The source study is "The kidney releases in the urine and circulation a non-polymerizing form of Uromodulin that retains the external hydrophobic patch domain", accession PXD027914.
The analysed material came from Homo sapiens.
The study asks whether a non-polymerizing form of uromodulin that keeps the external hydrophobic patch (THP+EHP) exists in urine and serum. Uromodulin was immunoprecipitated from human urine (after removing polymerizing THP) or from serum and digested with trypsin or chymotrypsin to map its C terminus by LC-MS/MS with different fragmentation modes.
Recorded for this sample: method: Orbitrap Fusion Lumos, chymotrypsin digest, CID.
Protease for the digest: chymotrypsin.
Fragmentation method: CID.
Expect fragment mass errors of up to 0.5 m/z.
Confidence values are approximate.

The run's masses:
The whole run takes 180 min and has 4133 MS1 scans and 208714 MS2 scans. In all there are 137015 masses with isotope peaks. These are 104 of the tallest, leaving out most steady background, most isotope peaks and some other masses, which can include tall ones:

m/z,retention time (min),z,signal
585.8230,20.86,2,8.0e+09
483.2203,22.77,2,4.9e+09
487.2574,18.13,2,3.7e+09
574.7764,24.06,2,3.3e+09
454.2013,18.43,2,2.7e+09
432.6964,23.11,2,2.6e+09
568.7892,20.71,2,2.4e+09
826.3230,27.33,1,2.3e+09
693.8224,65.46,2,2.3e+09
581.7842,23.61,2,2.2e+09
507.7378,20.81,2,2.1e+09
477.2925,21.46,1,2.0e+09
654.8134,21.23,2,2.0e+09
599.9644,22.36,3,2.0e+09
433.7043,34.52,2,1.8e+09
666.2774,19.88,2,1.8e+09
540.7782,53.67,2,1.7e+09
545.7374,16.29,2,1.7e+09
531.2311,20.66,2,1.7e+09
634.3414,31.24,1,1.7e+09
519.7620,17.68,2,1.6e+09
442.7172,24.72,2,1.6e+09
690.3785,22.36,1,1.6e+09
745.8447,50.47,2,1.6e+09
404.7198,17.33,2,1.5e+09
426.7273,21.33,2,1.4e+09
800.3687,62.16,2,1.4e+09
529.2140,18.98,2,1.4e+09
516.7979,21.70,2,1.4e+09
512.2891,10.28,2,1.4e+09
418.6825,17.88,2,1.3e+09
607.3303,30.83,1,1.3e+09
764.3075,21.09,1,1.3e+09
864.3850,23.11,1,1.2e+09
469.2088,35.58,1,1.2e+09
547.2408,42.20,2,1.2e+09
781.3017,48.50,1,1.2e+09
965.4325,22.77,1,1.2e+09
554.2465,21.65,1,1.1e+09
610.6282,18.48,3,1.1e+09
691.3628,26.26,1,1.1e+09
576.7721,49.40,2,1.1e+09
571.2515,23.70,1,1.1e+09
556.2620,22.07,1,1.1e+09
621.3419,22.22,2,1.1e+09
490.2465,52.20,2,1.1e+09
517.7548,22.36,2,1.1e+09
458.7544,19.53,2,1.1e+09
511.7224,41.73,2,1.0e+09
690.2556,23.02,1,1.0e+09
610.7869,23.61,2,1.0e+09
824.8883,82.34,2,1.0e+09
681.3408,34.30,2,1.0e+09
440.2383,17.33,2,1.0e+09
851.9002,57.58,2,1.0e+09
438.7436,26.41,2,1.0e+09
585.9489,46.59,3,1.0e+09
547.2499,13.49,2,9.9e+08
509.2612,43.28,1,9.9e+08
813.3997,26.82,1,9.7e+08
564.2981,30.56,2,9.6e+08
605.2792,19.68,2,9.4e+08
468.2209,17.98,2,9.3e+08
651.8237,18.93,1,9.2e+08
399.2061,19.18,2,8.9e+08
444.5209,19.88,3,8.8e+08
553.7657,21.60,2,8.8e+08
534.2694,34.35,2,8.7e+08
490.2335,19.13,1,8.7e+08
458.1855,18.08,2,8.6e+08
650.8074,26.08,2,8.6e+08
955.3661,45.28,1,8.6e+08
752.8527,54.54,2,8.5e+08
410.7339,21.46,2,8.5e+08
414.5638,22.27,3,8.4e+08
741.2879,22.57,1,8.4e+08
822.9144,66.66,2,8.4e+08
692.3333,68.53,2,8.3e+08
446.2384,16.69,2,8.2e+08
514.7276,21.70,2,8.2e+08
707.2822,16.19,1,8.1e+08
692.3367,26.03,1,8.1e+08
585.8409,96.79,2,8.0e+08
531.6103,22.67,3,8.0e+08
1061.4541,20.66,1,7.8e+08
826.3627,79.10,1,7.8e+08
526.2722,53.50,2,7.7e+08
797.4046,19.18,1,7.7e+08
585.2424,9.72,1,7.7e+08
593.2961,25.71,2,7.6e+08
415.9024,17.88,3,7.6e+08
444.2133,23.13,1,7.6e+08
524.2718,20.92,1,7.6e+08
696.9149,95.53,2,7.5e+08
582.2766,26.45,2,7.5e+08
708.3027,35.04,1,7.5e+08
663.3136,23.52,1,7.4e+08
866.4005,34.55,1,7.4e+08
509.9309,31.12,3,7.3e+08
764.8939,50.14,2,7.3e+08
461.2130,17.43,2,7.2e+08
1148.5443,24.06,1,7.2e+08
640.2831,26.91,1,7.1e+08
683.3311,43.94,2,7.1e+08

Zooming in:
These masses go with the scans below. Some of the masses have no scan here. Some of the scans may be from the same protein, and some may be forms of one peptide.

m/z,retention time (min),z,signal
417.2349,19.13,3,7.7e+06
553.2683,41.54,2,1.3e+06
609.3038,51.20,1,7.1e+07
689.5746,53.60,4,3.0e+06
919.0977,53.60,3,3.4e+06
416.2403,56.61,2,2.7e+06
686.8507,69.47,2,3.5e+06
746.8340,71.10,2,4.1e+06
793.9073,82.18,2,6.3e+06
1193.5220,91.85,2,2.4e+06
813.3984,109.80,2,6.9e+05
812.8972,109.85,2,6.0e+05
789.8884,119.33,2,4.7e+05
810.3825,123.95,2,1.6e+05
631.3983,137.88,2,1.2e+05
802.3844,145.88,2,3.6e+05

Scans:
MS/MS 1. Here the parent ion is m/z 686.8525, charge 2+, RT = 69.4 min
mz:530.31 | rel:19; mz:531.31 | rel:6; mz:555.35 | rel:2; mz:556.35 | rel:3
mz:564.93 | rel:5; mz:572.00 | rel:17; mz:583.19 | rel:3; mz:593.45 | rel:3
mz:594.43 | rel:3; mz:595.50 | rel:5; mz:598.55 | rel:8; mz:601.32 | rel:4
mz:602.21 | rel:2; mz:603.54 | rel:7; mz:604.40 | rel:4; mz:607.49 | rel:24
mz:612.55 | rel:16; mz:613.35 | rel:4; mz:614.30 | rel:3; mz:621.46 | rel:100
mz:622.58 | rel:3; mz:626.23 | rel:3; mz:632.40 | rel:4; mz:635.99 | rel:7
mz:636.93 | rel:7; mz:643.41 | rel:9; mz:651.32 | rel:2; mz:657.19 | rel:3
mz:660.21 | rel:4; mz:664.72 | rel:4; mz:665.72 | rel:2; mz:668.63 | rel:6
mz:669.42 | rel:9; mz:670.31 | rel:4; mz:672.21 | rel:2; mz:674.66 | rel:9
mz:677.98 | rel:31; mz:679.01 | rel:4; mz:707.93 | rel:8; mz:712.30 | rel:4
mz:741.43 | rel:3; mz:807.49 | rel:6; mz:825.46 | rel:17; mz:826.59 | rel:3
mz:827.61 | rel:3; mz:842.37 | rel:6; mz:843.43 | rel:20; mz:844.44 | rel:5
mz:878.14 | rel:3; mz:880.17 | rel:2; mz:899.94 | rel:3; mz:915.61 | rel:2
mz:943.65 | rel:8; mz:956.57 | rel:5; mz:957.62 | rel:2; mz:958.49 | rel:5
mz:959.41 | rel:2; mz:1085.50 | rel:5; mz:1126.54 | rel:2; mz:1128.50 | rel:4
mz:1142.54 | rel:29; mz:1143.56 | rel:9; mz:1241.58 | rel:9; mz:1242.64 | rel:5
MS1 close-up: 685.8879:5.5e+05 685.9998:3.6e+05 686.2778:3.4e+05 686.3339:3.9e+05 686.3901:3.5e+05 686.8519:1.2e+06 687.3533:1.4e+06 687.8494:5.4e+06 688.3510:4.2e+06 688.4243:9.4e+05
Proposed sequence: IISTDPNTNEGVL
Confidence: 99%
Peaks accounted for: 531.31 y5 | 632.40 y6 | 843.43 y8 | 958.49 y9 | 530.31 b5 | 741.43 b7 | 842.37 b8 | 956.57 b9 | 1085.50 b10 | 1142.54 b11 | 1241.58 b12 | 1128.50 y11-H2O | 825.46 y8-H2O or b8-NH3 | 677.98 precursor-H2O^2 | 844.44 y8 M+1 | 957.62 b9 M+1 | 959.41 y9 M+1 | 1143.56 b11 M+1

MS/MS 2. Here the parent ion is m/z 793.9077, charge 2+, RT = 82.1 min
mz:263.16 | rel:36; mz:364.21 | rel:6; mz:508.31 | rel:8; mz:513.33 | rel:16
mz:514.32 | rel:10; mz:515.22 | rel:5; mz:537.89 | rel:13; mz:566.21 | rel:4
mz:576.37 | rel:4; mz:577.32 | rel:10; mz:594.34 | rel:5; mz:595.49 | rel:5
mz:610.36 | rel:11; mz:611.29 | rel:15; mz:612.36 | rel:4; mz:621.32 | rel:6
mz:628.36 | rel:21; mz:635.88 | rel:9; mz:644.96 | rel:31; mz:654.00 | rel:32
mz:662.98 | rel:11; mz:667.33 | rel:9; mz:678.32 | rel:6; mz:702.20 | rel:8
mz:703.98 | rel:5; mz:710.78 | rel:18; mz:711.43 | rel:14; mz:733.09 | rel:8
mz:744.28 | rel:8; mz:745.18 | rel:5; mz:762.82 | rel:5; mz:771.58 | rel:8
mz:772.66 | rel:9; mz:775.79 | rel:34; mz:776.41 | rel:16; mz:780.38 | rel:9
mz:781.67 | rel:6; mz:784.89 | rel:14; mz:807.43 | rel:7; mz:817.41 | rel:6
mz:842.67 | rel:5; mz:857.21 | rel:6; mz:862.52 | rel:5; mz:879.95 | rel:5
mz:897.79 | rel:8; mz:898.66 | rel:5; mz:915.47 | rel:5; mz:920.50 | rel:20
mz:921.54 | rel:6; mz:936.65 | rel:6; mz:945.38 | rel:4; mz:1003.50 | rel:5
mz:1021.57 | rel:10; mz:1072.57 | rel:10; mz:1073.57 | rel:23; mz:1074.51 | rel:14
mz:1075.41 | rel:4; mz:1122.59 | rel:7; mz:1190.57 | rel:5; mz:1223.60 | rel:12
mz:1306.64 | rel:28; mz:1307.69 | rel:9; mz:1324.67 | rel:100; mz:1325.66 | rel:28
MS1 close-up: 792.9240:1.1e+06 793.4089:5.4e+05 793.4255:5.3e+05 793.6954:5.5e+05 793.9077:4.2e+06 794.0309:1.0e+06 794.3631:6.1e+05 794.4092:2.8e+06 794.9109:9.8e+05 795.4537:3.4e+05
Proposed sequence: SIHPDTGVITTTTPF
Confidence: 99%
Peaks accounted for: 263.16 y2 | 364.21 y3 | 566.21 y5 | 667.33 y6 | 780.38 y7 | 936.65 y9 | 807.43 b8 | 920.50 b9 | 1021.57 b10 | 1122.59 b11 | 1223.60 b12 | 1324.67 b13 | 662.98 b13^2 | 711.43 b14^2 | 1003.50 b10-H2O | 1306.64 b13-H2O | 654.00 b13-H2O^2 | 784.89 precursor-H2O^2 | 921.54 b9 M+1 | 1307.69 b13-H2O M+1 | 1325.66 b13 M+1

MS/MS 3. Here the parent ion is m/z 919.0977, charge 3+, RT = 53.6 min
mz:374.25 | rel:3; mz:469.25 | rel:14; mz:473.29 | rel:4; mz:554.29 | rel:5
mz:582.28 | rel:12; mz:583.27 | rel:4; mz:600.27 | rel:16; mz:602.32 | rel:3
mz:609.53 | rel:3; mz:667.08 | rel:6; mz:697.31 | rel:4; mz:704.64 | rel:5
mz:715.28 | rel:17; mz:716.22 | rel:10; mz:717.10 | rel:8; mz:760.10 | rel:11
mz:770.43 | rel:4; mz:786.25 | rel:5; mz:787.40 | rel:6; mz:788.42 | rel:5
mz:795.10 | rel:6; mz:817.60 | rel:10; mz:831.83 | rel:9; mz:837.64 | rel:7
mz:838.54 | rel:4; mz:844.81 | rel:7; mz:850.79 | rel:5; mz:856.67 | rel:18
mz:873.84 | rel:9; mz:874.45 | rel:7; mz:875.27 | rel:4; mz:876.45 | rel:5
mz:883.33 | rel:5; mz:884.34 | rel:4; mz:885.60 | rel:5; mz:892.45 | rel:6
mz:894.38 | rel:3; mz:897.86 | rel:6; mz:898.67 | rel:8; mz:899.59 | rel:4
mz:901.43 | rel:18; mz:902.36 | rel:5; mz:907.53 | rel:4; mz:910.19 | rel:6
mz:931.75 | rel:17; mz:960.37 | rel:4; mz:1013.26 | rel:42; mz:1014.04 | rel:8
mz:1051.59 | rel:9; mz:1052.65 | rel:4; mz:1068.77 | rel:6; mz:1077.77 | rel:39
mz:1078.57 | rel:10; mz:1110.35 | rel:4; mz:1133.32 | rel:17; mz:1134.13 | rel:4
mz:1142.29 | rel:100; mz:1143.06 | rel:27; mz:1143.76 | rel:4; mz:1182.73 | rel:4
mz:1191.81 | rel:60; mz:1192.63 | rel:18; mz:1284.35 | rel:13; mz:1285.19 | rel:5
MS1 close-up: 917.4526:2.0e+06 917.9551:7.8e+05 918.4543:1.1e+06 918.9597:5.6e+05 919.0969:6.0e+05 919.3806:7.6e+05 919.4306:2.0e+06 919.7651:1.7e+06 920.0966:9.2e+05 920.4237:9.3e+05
Proposed sequence: TSGQVEEYDLDADDINSRVEM[+15.9949]KPK
Confidence: 99%
Peaks accounted for: 760.10 y13^2 | 873.84 y15^2 | 931.75 y16^2 | 1013.26 y17^2 | 1077.77 y18^2 | 1142.29 y19^2 | 1191.81 y20^2 | 1284.35 y22^2 | 856.67 y22^3 | 473.29 b5 | 602.32 b6 | 894.38 b8 | 883.33 b16^2 | 715.28 y12-H2O^2 | 876.45 b8-H2O | 817.60 y14^2 or b15-H2O^2

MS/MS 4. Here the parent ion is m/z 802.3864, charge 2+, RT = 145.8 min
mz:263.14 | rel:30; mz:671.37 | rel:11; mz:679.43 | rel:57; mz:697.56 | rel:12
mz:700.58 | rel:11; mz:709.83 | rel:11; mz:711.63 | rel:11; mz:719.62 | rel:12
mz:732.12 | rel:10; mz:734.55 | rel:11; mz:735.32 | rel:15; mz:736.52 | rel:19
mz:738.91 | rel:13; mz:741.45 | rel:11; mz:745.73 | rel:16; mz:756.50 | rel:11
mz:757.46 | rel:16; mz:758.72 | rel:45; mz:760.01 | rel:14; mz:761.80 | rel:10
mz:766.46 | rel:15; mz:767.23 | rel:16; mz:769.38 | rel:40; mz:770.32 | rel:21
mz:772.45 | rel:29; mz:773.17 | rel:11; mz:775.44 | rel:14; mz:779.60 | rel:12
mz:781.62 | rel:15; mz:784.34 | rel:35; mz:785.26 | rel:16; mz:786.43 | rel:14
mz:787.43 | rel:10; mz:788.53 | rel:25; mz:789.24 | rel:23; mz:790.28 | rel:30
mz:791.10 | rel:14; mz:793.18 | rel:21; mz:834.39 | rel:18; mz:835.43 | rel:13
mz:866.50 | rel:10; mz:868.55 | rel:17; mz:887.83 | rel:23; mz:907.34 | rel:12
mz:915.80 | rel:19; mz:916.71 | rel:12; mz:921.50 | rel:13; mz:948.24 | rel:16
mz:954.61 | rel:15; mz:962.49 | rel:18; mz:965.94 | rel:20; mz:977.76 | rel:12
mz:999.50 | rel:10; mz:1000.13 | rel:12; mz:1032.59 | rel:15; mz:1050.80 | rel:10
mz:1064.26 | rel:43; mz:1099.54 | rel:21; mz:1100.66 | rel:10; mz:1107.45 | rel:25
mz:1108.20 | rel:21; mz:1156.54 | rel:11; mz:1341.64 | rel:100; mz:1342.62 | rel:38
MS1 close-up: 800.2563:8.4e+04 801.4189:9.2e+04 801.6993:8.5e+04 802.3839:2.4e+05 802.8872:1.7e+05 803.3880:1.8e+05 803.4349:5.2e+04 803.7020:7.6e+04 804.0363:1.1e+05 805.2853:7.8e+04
Proposed sequence: [-17.0265]-QLIMEVRDMGGQPF
Confidence: 90%
Peaks accounted for: 263.14 y2 | 907.34 y8 | 697.56 b6 | 1099.54 b9 | 1156.54 b10 | 1341.64 b12 | 679.43 b6-H2O | 1100.66 b9 M+1 | 1342.62 b12 M+1

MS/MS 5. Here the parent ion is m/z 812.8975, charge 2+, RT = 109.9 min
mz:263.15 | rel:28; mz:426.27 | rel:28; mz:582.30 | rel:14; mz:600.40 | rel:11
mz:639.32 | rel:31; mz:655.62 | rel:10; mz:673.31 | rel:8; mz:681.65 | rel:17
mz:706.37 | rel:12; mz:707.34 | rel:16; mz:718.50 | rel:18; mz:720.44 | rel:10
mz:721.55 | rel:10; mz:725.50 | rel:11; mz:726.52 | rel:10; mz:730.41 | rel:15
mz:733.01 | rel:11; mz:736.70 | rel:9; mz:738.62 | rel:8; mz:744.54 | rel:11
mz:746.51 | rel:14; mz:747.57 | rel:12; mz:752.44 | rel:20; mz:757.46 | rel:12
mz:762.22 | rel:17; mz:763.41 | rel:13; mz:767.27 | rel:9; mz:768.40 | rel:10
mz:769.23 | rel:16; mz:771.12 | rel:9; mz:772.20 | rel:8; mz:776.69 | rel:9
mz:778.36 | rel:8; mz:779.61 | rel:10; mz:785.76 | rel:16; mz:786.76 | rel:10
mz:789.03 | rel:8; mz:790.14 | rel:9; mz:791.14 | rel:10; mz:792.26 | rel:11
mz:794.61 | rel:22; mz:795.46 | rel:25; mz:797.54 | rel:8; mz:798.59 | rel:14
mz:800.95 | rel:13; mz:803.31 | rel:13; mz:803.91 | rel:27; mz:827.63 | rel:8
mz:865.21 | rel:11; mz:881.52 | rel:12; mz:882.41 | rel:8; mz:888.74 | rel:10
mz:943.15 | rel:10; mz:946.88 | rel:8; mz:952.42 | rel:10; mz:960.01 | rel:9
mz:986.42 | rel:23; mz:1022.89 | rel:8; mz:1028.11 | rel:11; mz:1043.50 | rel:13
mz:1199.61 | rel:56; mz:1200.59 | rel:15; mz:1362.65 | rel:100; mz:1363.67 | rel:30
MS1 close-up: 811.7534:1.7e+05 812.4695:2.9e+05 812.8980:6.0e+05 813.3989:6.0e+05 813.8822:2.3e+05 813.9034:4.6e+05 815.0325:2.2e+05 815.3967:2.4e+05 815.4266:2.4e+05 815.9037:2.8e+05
Proposed sequence: TAEELEAEIGRYPF
Confidence: 99%
Peaks accounted for: 263.15 y2 | 426.27 y3 | 582.30 y4 | 639.32 y5 | 752.44 y6 | 881.52 y7 | 952.42 y8 | 673.31 b6 | 986.42 b9 | 1043.50 b10 | 1199.61 b11 | 1362.65 b12 | 803.91 precursor-H2O^2 | 882.41 y7 M+1 | 1200.59 b11 M+1 | 1363.67 b12 M+1

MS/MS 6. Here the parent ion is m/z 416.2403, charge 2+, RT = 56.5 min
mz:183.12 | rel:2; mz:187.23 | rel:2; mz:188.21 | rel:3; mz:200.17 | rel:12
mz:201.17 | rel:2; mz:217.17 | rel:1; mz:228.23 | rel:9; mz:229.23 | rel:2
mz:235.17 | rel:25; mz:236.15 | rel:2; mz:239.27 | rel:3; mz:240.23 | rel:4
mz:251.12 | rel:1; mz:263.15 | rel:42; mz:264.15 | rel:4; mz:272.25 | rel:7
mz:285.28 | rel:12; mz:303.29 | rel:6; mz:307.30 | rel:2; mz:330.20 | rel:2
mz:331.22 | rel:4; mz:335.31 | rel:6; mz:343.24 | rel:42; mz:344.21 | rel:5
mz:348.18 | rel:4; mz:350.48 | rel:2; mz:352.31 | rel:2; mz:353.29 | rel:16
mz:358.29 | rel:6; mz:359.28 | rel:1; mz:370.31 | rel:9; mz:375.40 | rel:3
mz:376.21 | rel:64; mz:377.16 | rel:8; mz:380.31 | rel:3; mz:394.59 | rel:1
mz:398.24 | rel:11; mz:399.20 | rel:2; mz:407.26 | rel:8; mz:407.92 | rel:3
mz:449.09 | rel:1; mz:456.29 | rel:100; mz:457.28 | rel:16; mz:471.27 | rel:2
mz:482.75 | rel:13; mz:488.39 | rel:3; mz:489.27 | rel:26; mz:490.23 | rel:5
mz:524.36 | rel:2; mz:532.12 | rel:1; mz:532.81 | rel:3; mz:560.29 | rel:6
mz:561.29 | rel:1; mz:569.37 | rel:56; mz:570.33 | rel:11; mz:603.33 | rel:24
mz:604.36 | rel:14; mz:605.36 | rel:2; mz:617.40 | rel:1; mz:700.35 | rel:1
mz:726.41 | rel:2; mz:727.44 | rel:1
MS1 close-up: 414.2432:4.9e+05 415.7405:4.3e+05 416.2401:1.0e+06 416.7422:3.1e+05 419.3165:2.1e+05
Proposed sequence: DFILAPR
Confidence: 99%
Peaks accounted for: 272.25 y2 | 343.24 y3 | 456.29 y4 | 569.37 y5 | 285.28 y5^2 | 263.15 b2 | 376.21 b3 | 489.27 b4 | 560.29 b5 | 358.29 b3-H2O | 235.17 a2 | 348.18 a3 | 407.26 precursor-H2O^2 | 359.28 b3-H2O M+1 | 377.16 b3 M+1 | 457.28 y4 M+1 | 490.23 b4 M+1 | 561.29 b5 M+1 | 570.33 y5 M+1

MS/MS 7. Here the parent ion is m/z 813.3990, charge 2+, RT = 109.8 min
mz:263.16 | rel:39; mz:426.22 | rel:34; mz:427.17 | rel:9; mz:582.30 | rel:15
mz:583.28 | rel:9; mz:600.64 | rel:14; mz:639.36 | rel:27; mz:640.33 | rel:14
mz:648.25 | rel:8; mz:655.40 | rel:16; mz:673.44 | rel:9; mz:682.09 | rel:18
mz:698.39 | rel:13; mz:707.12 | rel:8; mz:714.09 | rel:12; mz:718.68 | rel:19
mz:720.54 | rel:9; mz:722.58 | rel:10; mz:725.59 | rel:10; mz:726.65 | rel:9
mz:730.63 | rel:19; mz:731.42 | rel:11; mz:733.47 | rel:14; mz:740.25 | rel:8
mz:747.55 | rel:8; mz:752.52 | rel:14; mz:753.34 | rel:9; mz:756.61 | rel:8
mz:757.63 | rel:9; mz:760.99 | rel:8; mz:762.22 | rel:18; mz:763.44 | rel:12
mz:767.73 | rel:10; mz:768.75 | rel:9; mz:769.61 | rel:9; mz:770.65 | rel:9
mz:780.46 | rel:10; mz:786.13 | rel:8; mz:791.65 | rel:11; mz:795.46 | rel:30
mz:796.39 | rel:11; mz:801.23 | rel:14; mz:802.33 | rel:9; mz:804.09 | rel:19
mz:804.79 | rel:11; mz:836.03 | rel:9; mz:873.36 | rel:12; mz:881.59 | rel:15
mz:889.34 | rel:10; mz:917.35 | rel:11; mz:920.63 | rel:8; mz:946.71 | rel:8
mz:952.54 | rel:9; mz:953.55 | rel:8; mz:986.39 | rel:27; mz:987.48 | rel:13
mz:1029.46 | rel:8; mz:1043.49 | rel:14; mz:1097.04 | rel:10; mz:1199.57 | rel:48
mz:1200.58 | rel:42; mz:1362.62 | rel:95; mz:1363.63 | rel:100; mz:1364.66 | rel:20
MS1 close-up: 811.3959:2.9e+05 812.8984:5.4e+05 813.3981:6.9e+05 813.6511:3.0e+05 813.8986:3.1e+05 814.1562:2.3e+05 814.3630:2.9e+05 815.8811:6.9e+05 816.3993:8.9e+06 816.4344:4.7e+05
Proposed sequence: TAEELEAEIGRYPF at M+1
Confidence: 99%
Peaks accounted for: 263.16 y2 | 426.22 y3 | 582.30 y4 | 639.36 y5 | 752.52 y6 | 881.59 y7 | 952.54 y8 | 673.44 b6 | 873.36 b8 | 986.39 b9 | 1043.49 b10 | 1199.57 b11 | 1362.62 b12 | 655.40 b6-H2O | 804.09 precursor-H2O^2 | 427.17 y3 M+1 | 640.33 y5 M+1 | 987.48 b9 M+1 | 1200.58 b11 M+1 | 1363.63 b12 M+1

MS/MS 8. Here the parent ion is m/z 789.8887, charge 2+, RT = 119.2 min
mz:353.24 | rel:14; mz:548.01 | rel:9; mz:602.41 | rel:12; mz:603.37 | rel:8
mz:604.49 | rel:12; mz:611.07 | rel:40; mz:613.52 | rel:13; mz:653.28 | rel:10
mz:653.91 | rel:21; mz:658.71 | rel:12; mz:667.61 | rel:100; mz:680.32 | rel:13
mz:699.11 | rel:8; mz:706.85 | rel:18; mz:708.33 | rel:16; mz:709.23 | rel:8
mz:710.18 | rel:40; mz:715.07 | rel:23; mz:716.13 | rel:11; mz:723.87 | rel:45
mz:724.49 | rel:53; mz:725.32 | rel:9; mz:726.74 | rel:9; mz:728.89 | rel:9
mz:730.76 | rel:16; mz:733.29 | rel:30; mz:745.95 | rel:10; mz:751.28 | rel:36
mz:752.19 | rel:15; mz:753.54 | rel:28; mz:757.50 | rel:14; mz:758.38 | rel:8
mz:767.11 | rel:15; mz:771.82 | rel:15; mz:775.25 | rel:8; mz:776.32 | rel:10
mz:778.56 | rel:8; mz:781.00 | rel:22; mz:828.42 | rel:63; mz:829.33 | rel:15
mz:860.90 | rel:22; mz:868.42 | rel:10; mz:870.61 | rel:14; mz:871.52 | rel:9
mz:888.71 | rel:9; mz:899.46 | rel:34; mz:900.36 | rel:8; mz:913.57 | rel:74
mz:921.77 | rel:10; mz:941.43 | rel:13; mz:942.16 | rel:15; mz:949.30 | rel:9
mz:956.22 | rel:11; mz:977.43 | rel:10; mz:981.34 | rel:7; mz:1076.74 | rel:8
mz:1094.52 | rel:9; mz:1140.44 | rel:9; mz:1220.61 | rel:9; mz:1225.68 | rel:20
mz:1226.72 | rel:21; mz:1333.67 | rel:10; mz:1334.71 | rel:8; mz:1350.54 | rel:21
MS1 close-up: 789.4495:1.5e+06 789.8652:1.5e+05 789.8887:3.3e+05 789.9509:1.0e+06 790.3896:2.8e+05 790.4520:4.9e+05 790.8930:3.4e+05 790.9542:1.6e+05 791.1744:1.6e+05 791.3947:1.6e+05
Proposed sequence: ATTADGYAPEYPLPL
Confidence: 90%
Peaks accounted for: 602.41 y5 | 828.42 y7 | 899.46 y8 | 680.32 b7 | 751.28 b8 | 977.43 b10 | 1140.44 b11 | 1350.54 b13 | 733.29 b8-H2O | 781.00 precursor-H2O^2 | 752.19 b8 M+1 | 829.33 y7 M+1 | 900.36 y8 M+1

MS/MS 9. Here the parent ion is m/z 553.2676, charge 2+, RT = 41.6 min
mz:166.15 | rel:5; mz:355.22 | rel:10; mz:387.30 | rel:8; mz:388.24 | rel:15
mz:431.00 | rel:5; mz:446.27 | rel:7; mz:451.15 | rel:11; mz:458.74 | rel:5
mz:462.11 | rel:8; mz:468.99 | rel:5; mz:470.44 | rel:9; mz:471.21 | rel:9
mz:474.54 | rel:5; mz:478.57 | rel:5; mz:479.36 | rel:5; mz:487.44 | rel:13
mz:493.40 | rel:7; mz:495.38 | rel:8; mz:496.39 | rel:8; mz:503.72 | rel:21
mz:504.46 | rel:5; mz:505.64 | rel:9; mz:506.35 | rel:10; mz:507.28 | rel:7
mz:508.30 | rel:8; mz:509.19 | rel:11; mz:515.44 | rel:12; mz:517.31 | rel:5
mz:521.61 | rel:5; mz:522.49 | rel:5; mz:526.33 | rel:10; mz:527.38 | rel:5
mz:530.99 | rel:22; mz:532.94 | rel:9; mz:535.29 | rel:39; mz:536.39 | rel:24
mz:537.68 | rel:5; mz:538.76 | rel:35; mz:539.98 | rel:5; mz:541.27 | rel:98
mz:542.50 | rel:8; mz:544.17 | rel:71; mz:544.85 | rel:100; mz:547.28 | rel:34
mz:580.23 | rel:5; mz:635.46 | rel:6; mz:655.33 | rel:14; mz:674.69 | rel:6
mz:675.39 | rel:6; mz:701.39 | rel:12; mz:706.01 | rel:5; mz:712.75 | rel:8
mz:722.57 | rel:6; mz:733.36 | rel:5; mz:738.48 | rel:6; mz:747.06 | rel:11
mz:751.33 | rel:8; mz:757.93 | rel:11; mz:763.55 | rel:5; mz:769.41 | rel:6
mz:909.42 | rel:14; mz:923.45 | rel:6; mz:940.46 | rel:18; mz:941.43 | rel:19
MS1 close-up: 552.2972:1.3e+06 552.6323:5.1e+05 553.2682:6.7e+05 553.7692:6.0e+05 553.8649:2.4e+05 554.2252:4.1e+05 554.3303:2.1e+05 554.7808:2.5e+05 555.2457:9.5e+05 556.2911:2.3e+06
Proposed sequence: ILQGNENGNF
Confidence: 99%
Peaks accounted for: 166.15 y1 | 451.15 y4 | 580.23 y5 | 751.33 y7 | 355.22 b3 | 526.33 b5 | 655.33 b6 | 769.41 b7 | 940.46 b9 | 733.36 y7-H2O | 508.30 b5-H2O | 509.19 b5-NH3 | 923.45 b9-NH3 | 544.17 precursor-H2O^2

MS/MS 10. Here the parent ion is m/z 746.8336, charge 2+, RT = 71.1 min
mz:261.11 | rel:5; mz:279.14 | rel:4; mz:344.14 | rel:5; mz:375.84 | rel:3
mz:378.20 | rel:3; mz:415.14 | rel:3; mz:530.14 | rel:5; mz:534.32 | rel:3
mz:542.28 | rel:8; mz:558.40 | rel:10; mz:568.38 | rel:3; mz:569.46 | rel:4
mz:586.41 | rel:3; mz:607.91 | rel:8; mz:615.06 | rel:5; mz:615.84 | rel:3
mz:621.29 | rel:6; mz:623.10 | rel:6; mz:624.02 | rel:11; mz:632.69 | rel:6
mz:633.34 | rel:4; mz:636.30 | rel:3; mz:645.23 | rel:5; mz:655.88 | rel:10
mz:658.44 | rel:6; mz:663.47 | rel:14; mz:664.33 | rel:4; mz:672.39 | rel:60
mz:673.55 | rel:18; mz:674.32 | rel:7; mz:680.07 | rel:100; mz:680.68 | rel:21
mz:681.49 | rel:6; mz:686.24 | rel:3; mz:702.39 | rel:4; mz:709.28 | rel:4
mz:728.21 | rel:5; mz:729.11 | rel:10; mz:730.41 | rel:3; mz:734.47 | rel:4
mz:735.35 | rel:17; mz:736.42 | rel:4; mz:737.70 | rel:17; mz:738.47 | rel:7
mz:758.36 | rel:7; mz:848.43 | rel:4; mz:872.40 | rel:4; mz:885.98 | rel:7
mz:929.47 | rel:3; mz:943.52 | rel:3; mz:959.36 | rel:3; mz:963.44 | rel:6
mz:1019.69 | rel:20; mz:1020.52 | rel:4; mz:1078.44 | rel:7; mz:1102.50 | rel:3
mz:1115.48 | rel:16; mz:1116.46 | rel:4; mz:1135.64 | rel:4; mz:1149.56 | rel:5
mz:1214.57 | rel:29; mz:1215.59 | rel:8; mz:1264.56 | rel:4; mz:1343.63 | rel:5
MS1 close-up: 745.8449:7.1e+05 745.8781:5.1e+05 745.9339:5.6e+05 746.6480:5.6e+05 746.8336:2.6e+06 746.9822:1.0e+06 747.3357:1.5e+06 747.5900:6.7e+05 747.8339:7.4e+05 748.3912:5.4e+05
Proposed sequence: DLDADDINSRVEM
Confidence: 99%
Peaks accounted for: 279.14 y2 | 378.20 y3 | 534.32 y4 | 621.29 y5 | 735.35 y6 | 848.43 y7 | 963.44 y8 | 1078.44 y9 | 1149.56 y10 | 1264.56 y11 | 344.14 b3 | 415.14 b4 | 530.14 b5 | 645.23 b6 | 758.36 b7 | 872.40 b8 | 959.36 b9 | 1115.48 b10 | 558.40 b10^2 | 1214.57 b11 | 607.91 b11^2 | 1343.63 b12 | 672.39 b12^2 | 261.11 y2-H2O | 624.02 y11-H2O^2 | 663.47 b12-H2O^2 | 737.70 precursor-H2O^2 | 736.42 y6 M+1 | 1116.46 b10 M+1 | 1215.59 b11 M+1

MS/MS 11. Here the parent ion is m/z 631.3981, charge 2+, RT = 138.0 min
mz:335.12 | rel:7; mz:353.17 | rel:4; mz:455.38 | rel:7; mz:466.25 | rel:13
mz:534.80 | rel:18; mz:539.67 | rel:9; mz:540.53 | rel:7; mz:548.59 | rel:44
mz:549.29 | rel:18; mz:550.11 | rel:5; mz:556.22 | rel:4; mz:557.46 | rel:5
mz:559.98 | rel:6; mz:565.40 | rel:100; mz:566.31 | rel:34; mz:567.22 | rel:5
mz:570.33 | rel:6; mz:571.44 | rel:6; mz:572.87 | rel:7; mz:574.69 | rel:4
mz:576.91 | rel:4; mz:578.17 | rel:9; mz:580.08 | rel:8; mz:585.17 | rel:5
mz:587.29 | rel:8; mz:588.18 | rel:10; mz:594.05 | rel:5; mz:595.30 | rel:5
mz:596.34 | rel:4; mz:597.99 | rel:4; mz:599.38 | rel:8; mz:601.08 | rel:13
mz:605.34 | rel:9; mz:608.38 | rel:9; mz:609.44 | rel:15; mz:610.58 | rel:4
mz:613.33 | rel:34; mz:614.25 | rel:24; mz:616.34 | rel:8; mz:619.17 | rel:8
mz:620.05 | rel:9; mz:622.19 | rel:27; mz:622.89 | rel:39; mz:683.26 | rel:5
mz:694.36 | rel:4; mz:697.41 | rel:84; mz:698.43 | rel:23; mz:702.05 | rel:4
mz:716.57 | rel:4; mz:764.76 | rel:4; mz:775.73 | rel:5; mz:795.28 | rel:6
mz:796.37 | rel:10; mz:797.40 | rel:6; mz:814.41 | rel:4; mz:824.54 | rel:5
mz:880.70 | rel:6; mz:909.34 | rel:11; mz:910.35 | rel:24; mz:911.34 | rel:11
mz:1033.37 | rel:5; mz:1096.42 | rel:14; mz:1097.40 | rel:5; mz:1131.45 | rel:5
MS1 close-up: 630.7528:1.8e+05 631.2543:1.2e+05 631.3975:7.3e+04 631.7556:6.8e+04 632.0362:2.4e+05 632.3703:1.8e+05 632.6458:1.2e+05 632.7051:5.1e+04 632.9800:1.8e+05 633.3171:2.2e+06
Proposed sequence: [-17.0265]-QKILVPIQQVL
Confidence: 90%
Peaks accounted for: 697.41 y6 | 796.37 y7 | 909.34 y8 | 353.17 b3 | 466.25 b4 | 565.40 b5 | 335.12 b3-H2O | 622.19 precursor-H2O^2 | 566.31 b5 M+1 | 698.43 y6 M+1 | 797.40 y7 M+1

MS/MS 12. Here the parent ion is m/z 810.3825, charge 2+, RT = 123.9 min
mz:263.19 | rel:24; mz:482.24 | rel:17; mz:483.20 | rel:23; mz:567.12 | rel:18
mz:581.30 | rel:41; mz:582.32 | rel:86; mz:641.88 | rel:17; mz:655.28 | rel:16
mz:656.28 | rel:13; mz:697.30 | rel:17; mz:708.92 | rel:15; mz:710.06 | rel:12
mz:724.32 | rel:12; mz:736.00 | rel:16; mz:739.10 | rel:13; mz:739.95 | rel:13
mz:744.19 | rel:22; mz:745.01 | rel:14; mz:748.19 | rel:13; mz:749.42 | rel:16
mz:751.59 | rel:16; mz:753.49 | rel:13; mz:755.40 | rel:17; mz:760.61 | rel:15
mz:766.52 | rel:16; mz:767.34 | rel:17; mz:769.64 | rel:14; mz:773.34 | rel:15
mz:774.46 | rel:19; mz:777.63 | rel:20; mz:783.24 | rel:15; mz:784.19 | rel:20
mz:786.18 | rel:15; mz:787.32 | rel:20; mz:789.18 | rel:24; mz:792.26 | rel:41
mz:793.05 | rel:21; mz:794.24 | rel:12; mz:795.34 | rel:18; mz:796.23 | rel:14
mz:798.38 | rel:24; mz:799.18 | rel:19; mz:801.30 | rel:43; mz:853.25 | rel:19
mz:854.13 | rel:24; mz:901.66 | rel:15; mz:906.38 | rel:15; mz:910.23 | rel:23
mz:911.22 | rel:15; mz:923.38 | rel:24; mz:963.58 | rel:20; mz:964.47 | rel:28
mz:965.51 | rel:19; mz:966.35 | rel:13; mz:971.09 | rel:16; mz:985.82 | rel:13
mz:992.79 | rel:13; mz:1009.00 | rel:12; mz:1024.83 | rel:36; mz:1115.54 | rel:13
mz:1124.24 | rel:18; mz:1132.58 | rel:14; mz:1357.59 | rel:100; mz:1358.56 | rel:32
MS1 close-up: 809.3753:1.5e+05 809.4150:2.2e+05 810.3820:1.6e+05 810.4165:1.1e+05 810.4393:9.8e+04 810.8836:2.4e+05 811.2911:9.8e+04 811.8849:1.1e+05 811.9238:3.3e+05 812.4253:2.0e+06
Relative to scan 4, this peptide measures about 15.99 Da heavier. The peaks in common include scan 4's b6 and y2. Shifted by that mass: scan 4's b9 to 1115.54, b12 to 1357.59, y8 to 923.38.
Proposed sequence: [-17.0265]-QLIMEVRDM[+15.9949]GGQPF
Confidence: 90%
Peaks accounted for: 263.19 y2 | 767.34 y7 | 923.38 y8 | 641.88 y11^2 | 697.30 b6 | 853.25 b7 | 1115.54 b9 | 1357.59 b12 | 906.38 y8-NH3 | 581.30 b5-NH3 | 801.30 precursor-H2O^2 | 1358.56 b12 M+1

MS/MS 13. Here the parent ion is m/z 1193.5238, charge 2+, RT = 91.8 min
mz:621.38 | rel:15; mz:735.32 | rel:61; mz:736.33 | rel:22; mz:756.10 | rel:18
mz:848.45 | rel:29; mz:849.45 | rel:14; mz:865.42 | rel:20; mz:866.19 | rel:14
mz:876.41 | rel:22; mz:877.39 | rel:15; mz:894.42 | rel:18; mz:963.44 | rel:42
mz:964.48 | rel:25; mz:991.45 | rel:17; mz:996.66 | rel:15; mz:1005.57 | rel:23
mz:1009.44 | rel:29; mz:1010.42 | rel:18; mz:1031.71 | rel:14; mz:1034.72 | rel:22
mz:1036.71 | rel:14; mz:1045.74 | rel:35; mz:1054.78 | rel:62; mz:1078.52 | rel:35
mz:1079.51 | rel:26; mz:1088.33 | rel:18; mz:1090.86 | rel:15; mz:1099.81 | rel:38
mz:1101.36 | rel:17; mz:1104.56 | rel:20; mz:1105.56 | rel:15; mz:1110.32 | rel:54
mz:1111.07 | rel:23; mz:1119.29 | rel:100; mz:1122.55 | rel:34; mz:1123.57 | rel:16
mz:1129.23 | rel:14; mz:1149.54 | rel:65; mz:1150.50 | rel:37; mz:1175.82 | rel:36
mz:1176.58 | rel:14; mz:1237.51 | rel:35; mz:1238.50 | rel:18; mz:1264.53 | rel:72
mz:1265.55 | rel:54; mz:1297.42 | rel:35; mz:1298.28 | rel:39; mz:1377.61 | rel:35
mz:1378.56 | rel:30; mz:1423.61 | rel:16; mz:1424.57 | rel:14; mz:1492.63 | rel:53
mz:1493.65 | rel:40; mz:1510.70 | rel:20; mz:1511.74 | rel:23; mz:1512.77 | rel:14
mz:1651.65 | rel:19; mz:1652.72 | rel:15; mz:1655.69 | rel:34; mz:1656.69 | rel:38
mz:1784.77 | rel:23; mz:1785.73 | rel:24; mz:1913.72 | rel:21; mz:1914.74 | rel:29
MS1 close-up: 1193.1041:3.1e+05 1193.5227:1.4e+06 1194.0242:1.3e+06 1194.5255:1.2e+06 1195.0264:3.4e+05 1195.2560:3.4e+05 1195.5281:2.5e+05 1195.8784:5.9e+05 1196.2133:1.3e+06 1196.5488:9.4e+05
Compared with scan 10, this peptide measures about 893.38 Da heavier. Shared peaks include scan 10's y5, y6, y7, y8, y9, y10 and y11. Moved by the same mass: scan 10's b3 to 1237.51 (b11 here), b5 to 1423.61 (b13 here), b7 to 1651.65 (b15 here).
Proposed sequence: TSGQVEEYDLDADDINSRVEM
Confidence: 99%
Peaks accounted for: 621.38 y5 | 735.32 y6 | 848.45 y7 | 963.44 y8 | 1078.52 y9 | 1149.54 y10 | 1264.53 y11 | 1377.61 y12 | 1492.63 y13 | 1655.69 y14 | 1784.77 y15 | 1913.72 y16 | 1099.81 y19^2 | 894.42 b8 | 1009.44 b9 | 1122.55 b10 | 1237.51 b11 | 1423.61 b13 | 1651.65 b15 | 876.41 b8-H2O | 991.45 b9-H2O | 1104.56 b10-H2O | 736.33 y6 M+1 | 849.45 y7 M+1 | 964.48 y8 M+1 | 1010.42 b9 M+1 | 1079.51 y9 M+1 | 1105.56 b10-H2O M+1 | 1123.57 b10 M+1 | 1150.50 y10 M+1 | 1238.50 b11 M+1 | 1265.55 y11 M+1 | 1378.56 y12 M+1 | 1424.57 b13 M+1 | 1493.65 y13 M+1 | 1652.72 b15 M+1 | 1656.69 y14 M+1 | 1785.73 y15 M+1 | 1914.74 y16 M+1

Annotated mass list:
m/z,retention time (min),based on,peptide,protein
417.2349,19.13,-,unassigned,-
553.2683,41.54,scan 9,ILQGNENGNF,"DSC1, a contaminant"
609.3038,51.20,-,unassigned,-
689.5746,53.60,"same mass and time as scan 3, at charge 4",TSGQVEEYDLDADDINSRVEM[+15.9949]KPK,AQP1
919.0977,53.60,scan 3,TSGQVEEYDLDADDINSRVEM[+15.9949]KPK,AQP1
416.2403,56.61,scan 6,DFILAPR,AQP1
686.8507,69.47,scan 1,IISTDPNTNEGVL,"DSC1, a contaminant"
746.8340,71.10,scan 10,DLDADDINSRVEM,AQP1
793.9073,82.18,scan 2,SIHPDTGVITTTTPF,"DSC1, a contaminant"
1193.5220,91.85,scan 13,TSGQVEEYDLDADDINSRVEM,AQP1
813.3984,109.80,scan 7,TAEELEAEIGRYPF at M+1,HSPA13
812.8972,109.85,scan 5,TAEELEAEIGRYPF,HSPA13
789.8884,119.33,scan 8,ATTADGYAPEYPLPL,"DSC1, a contaminant"
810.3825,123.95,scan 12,[-17.0265]-QLIMEVRDM[+15.9949]GGQPF,"DSC1, a contaminant"
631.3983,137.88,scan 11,[-17.0265]-QKILVPIQQVL,HSPA13
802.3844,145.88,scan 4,[-17.0265]-QLIMEVRDMGGQPF,"DSC1, a contaminant"

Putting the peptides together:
- Scans 1, 2, 4, 8, 9 and 12: 5 peptides of Desmocollin-1 (DSC1, Q08554), a common contaminant. These scans cover residues 214-228, 295-309, 319-332 and 394-416 of its 894 residues.
- Scans 3, 6, 10 and 13: 4 peptides of Aquaporin-1 (AQP1, P29972). These scans cover residues 228-234 and 246-269 of its 269 residues.
- Scans 5, 7 and 11: 2 peptides of Heat shock 70 kDa protein 13 (HSPA13, P48723). These scans cover residues 108-121 and 379-389 of its 471 residues.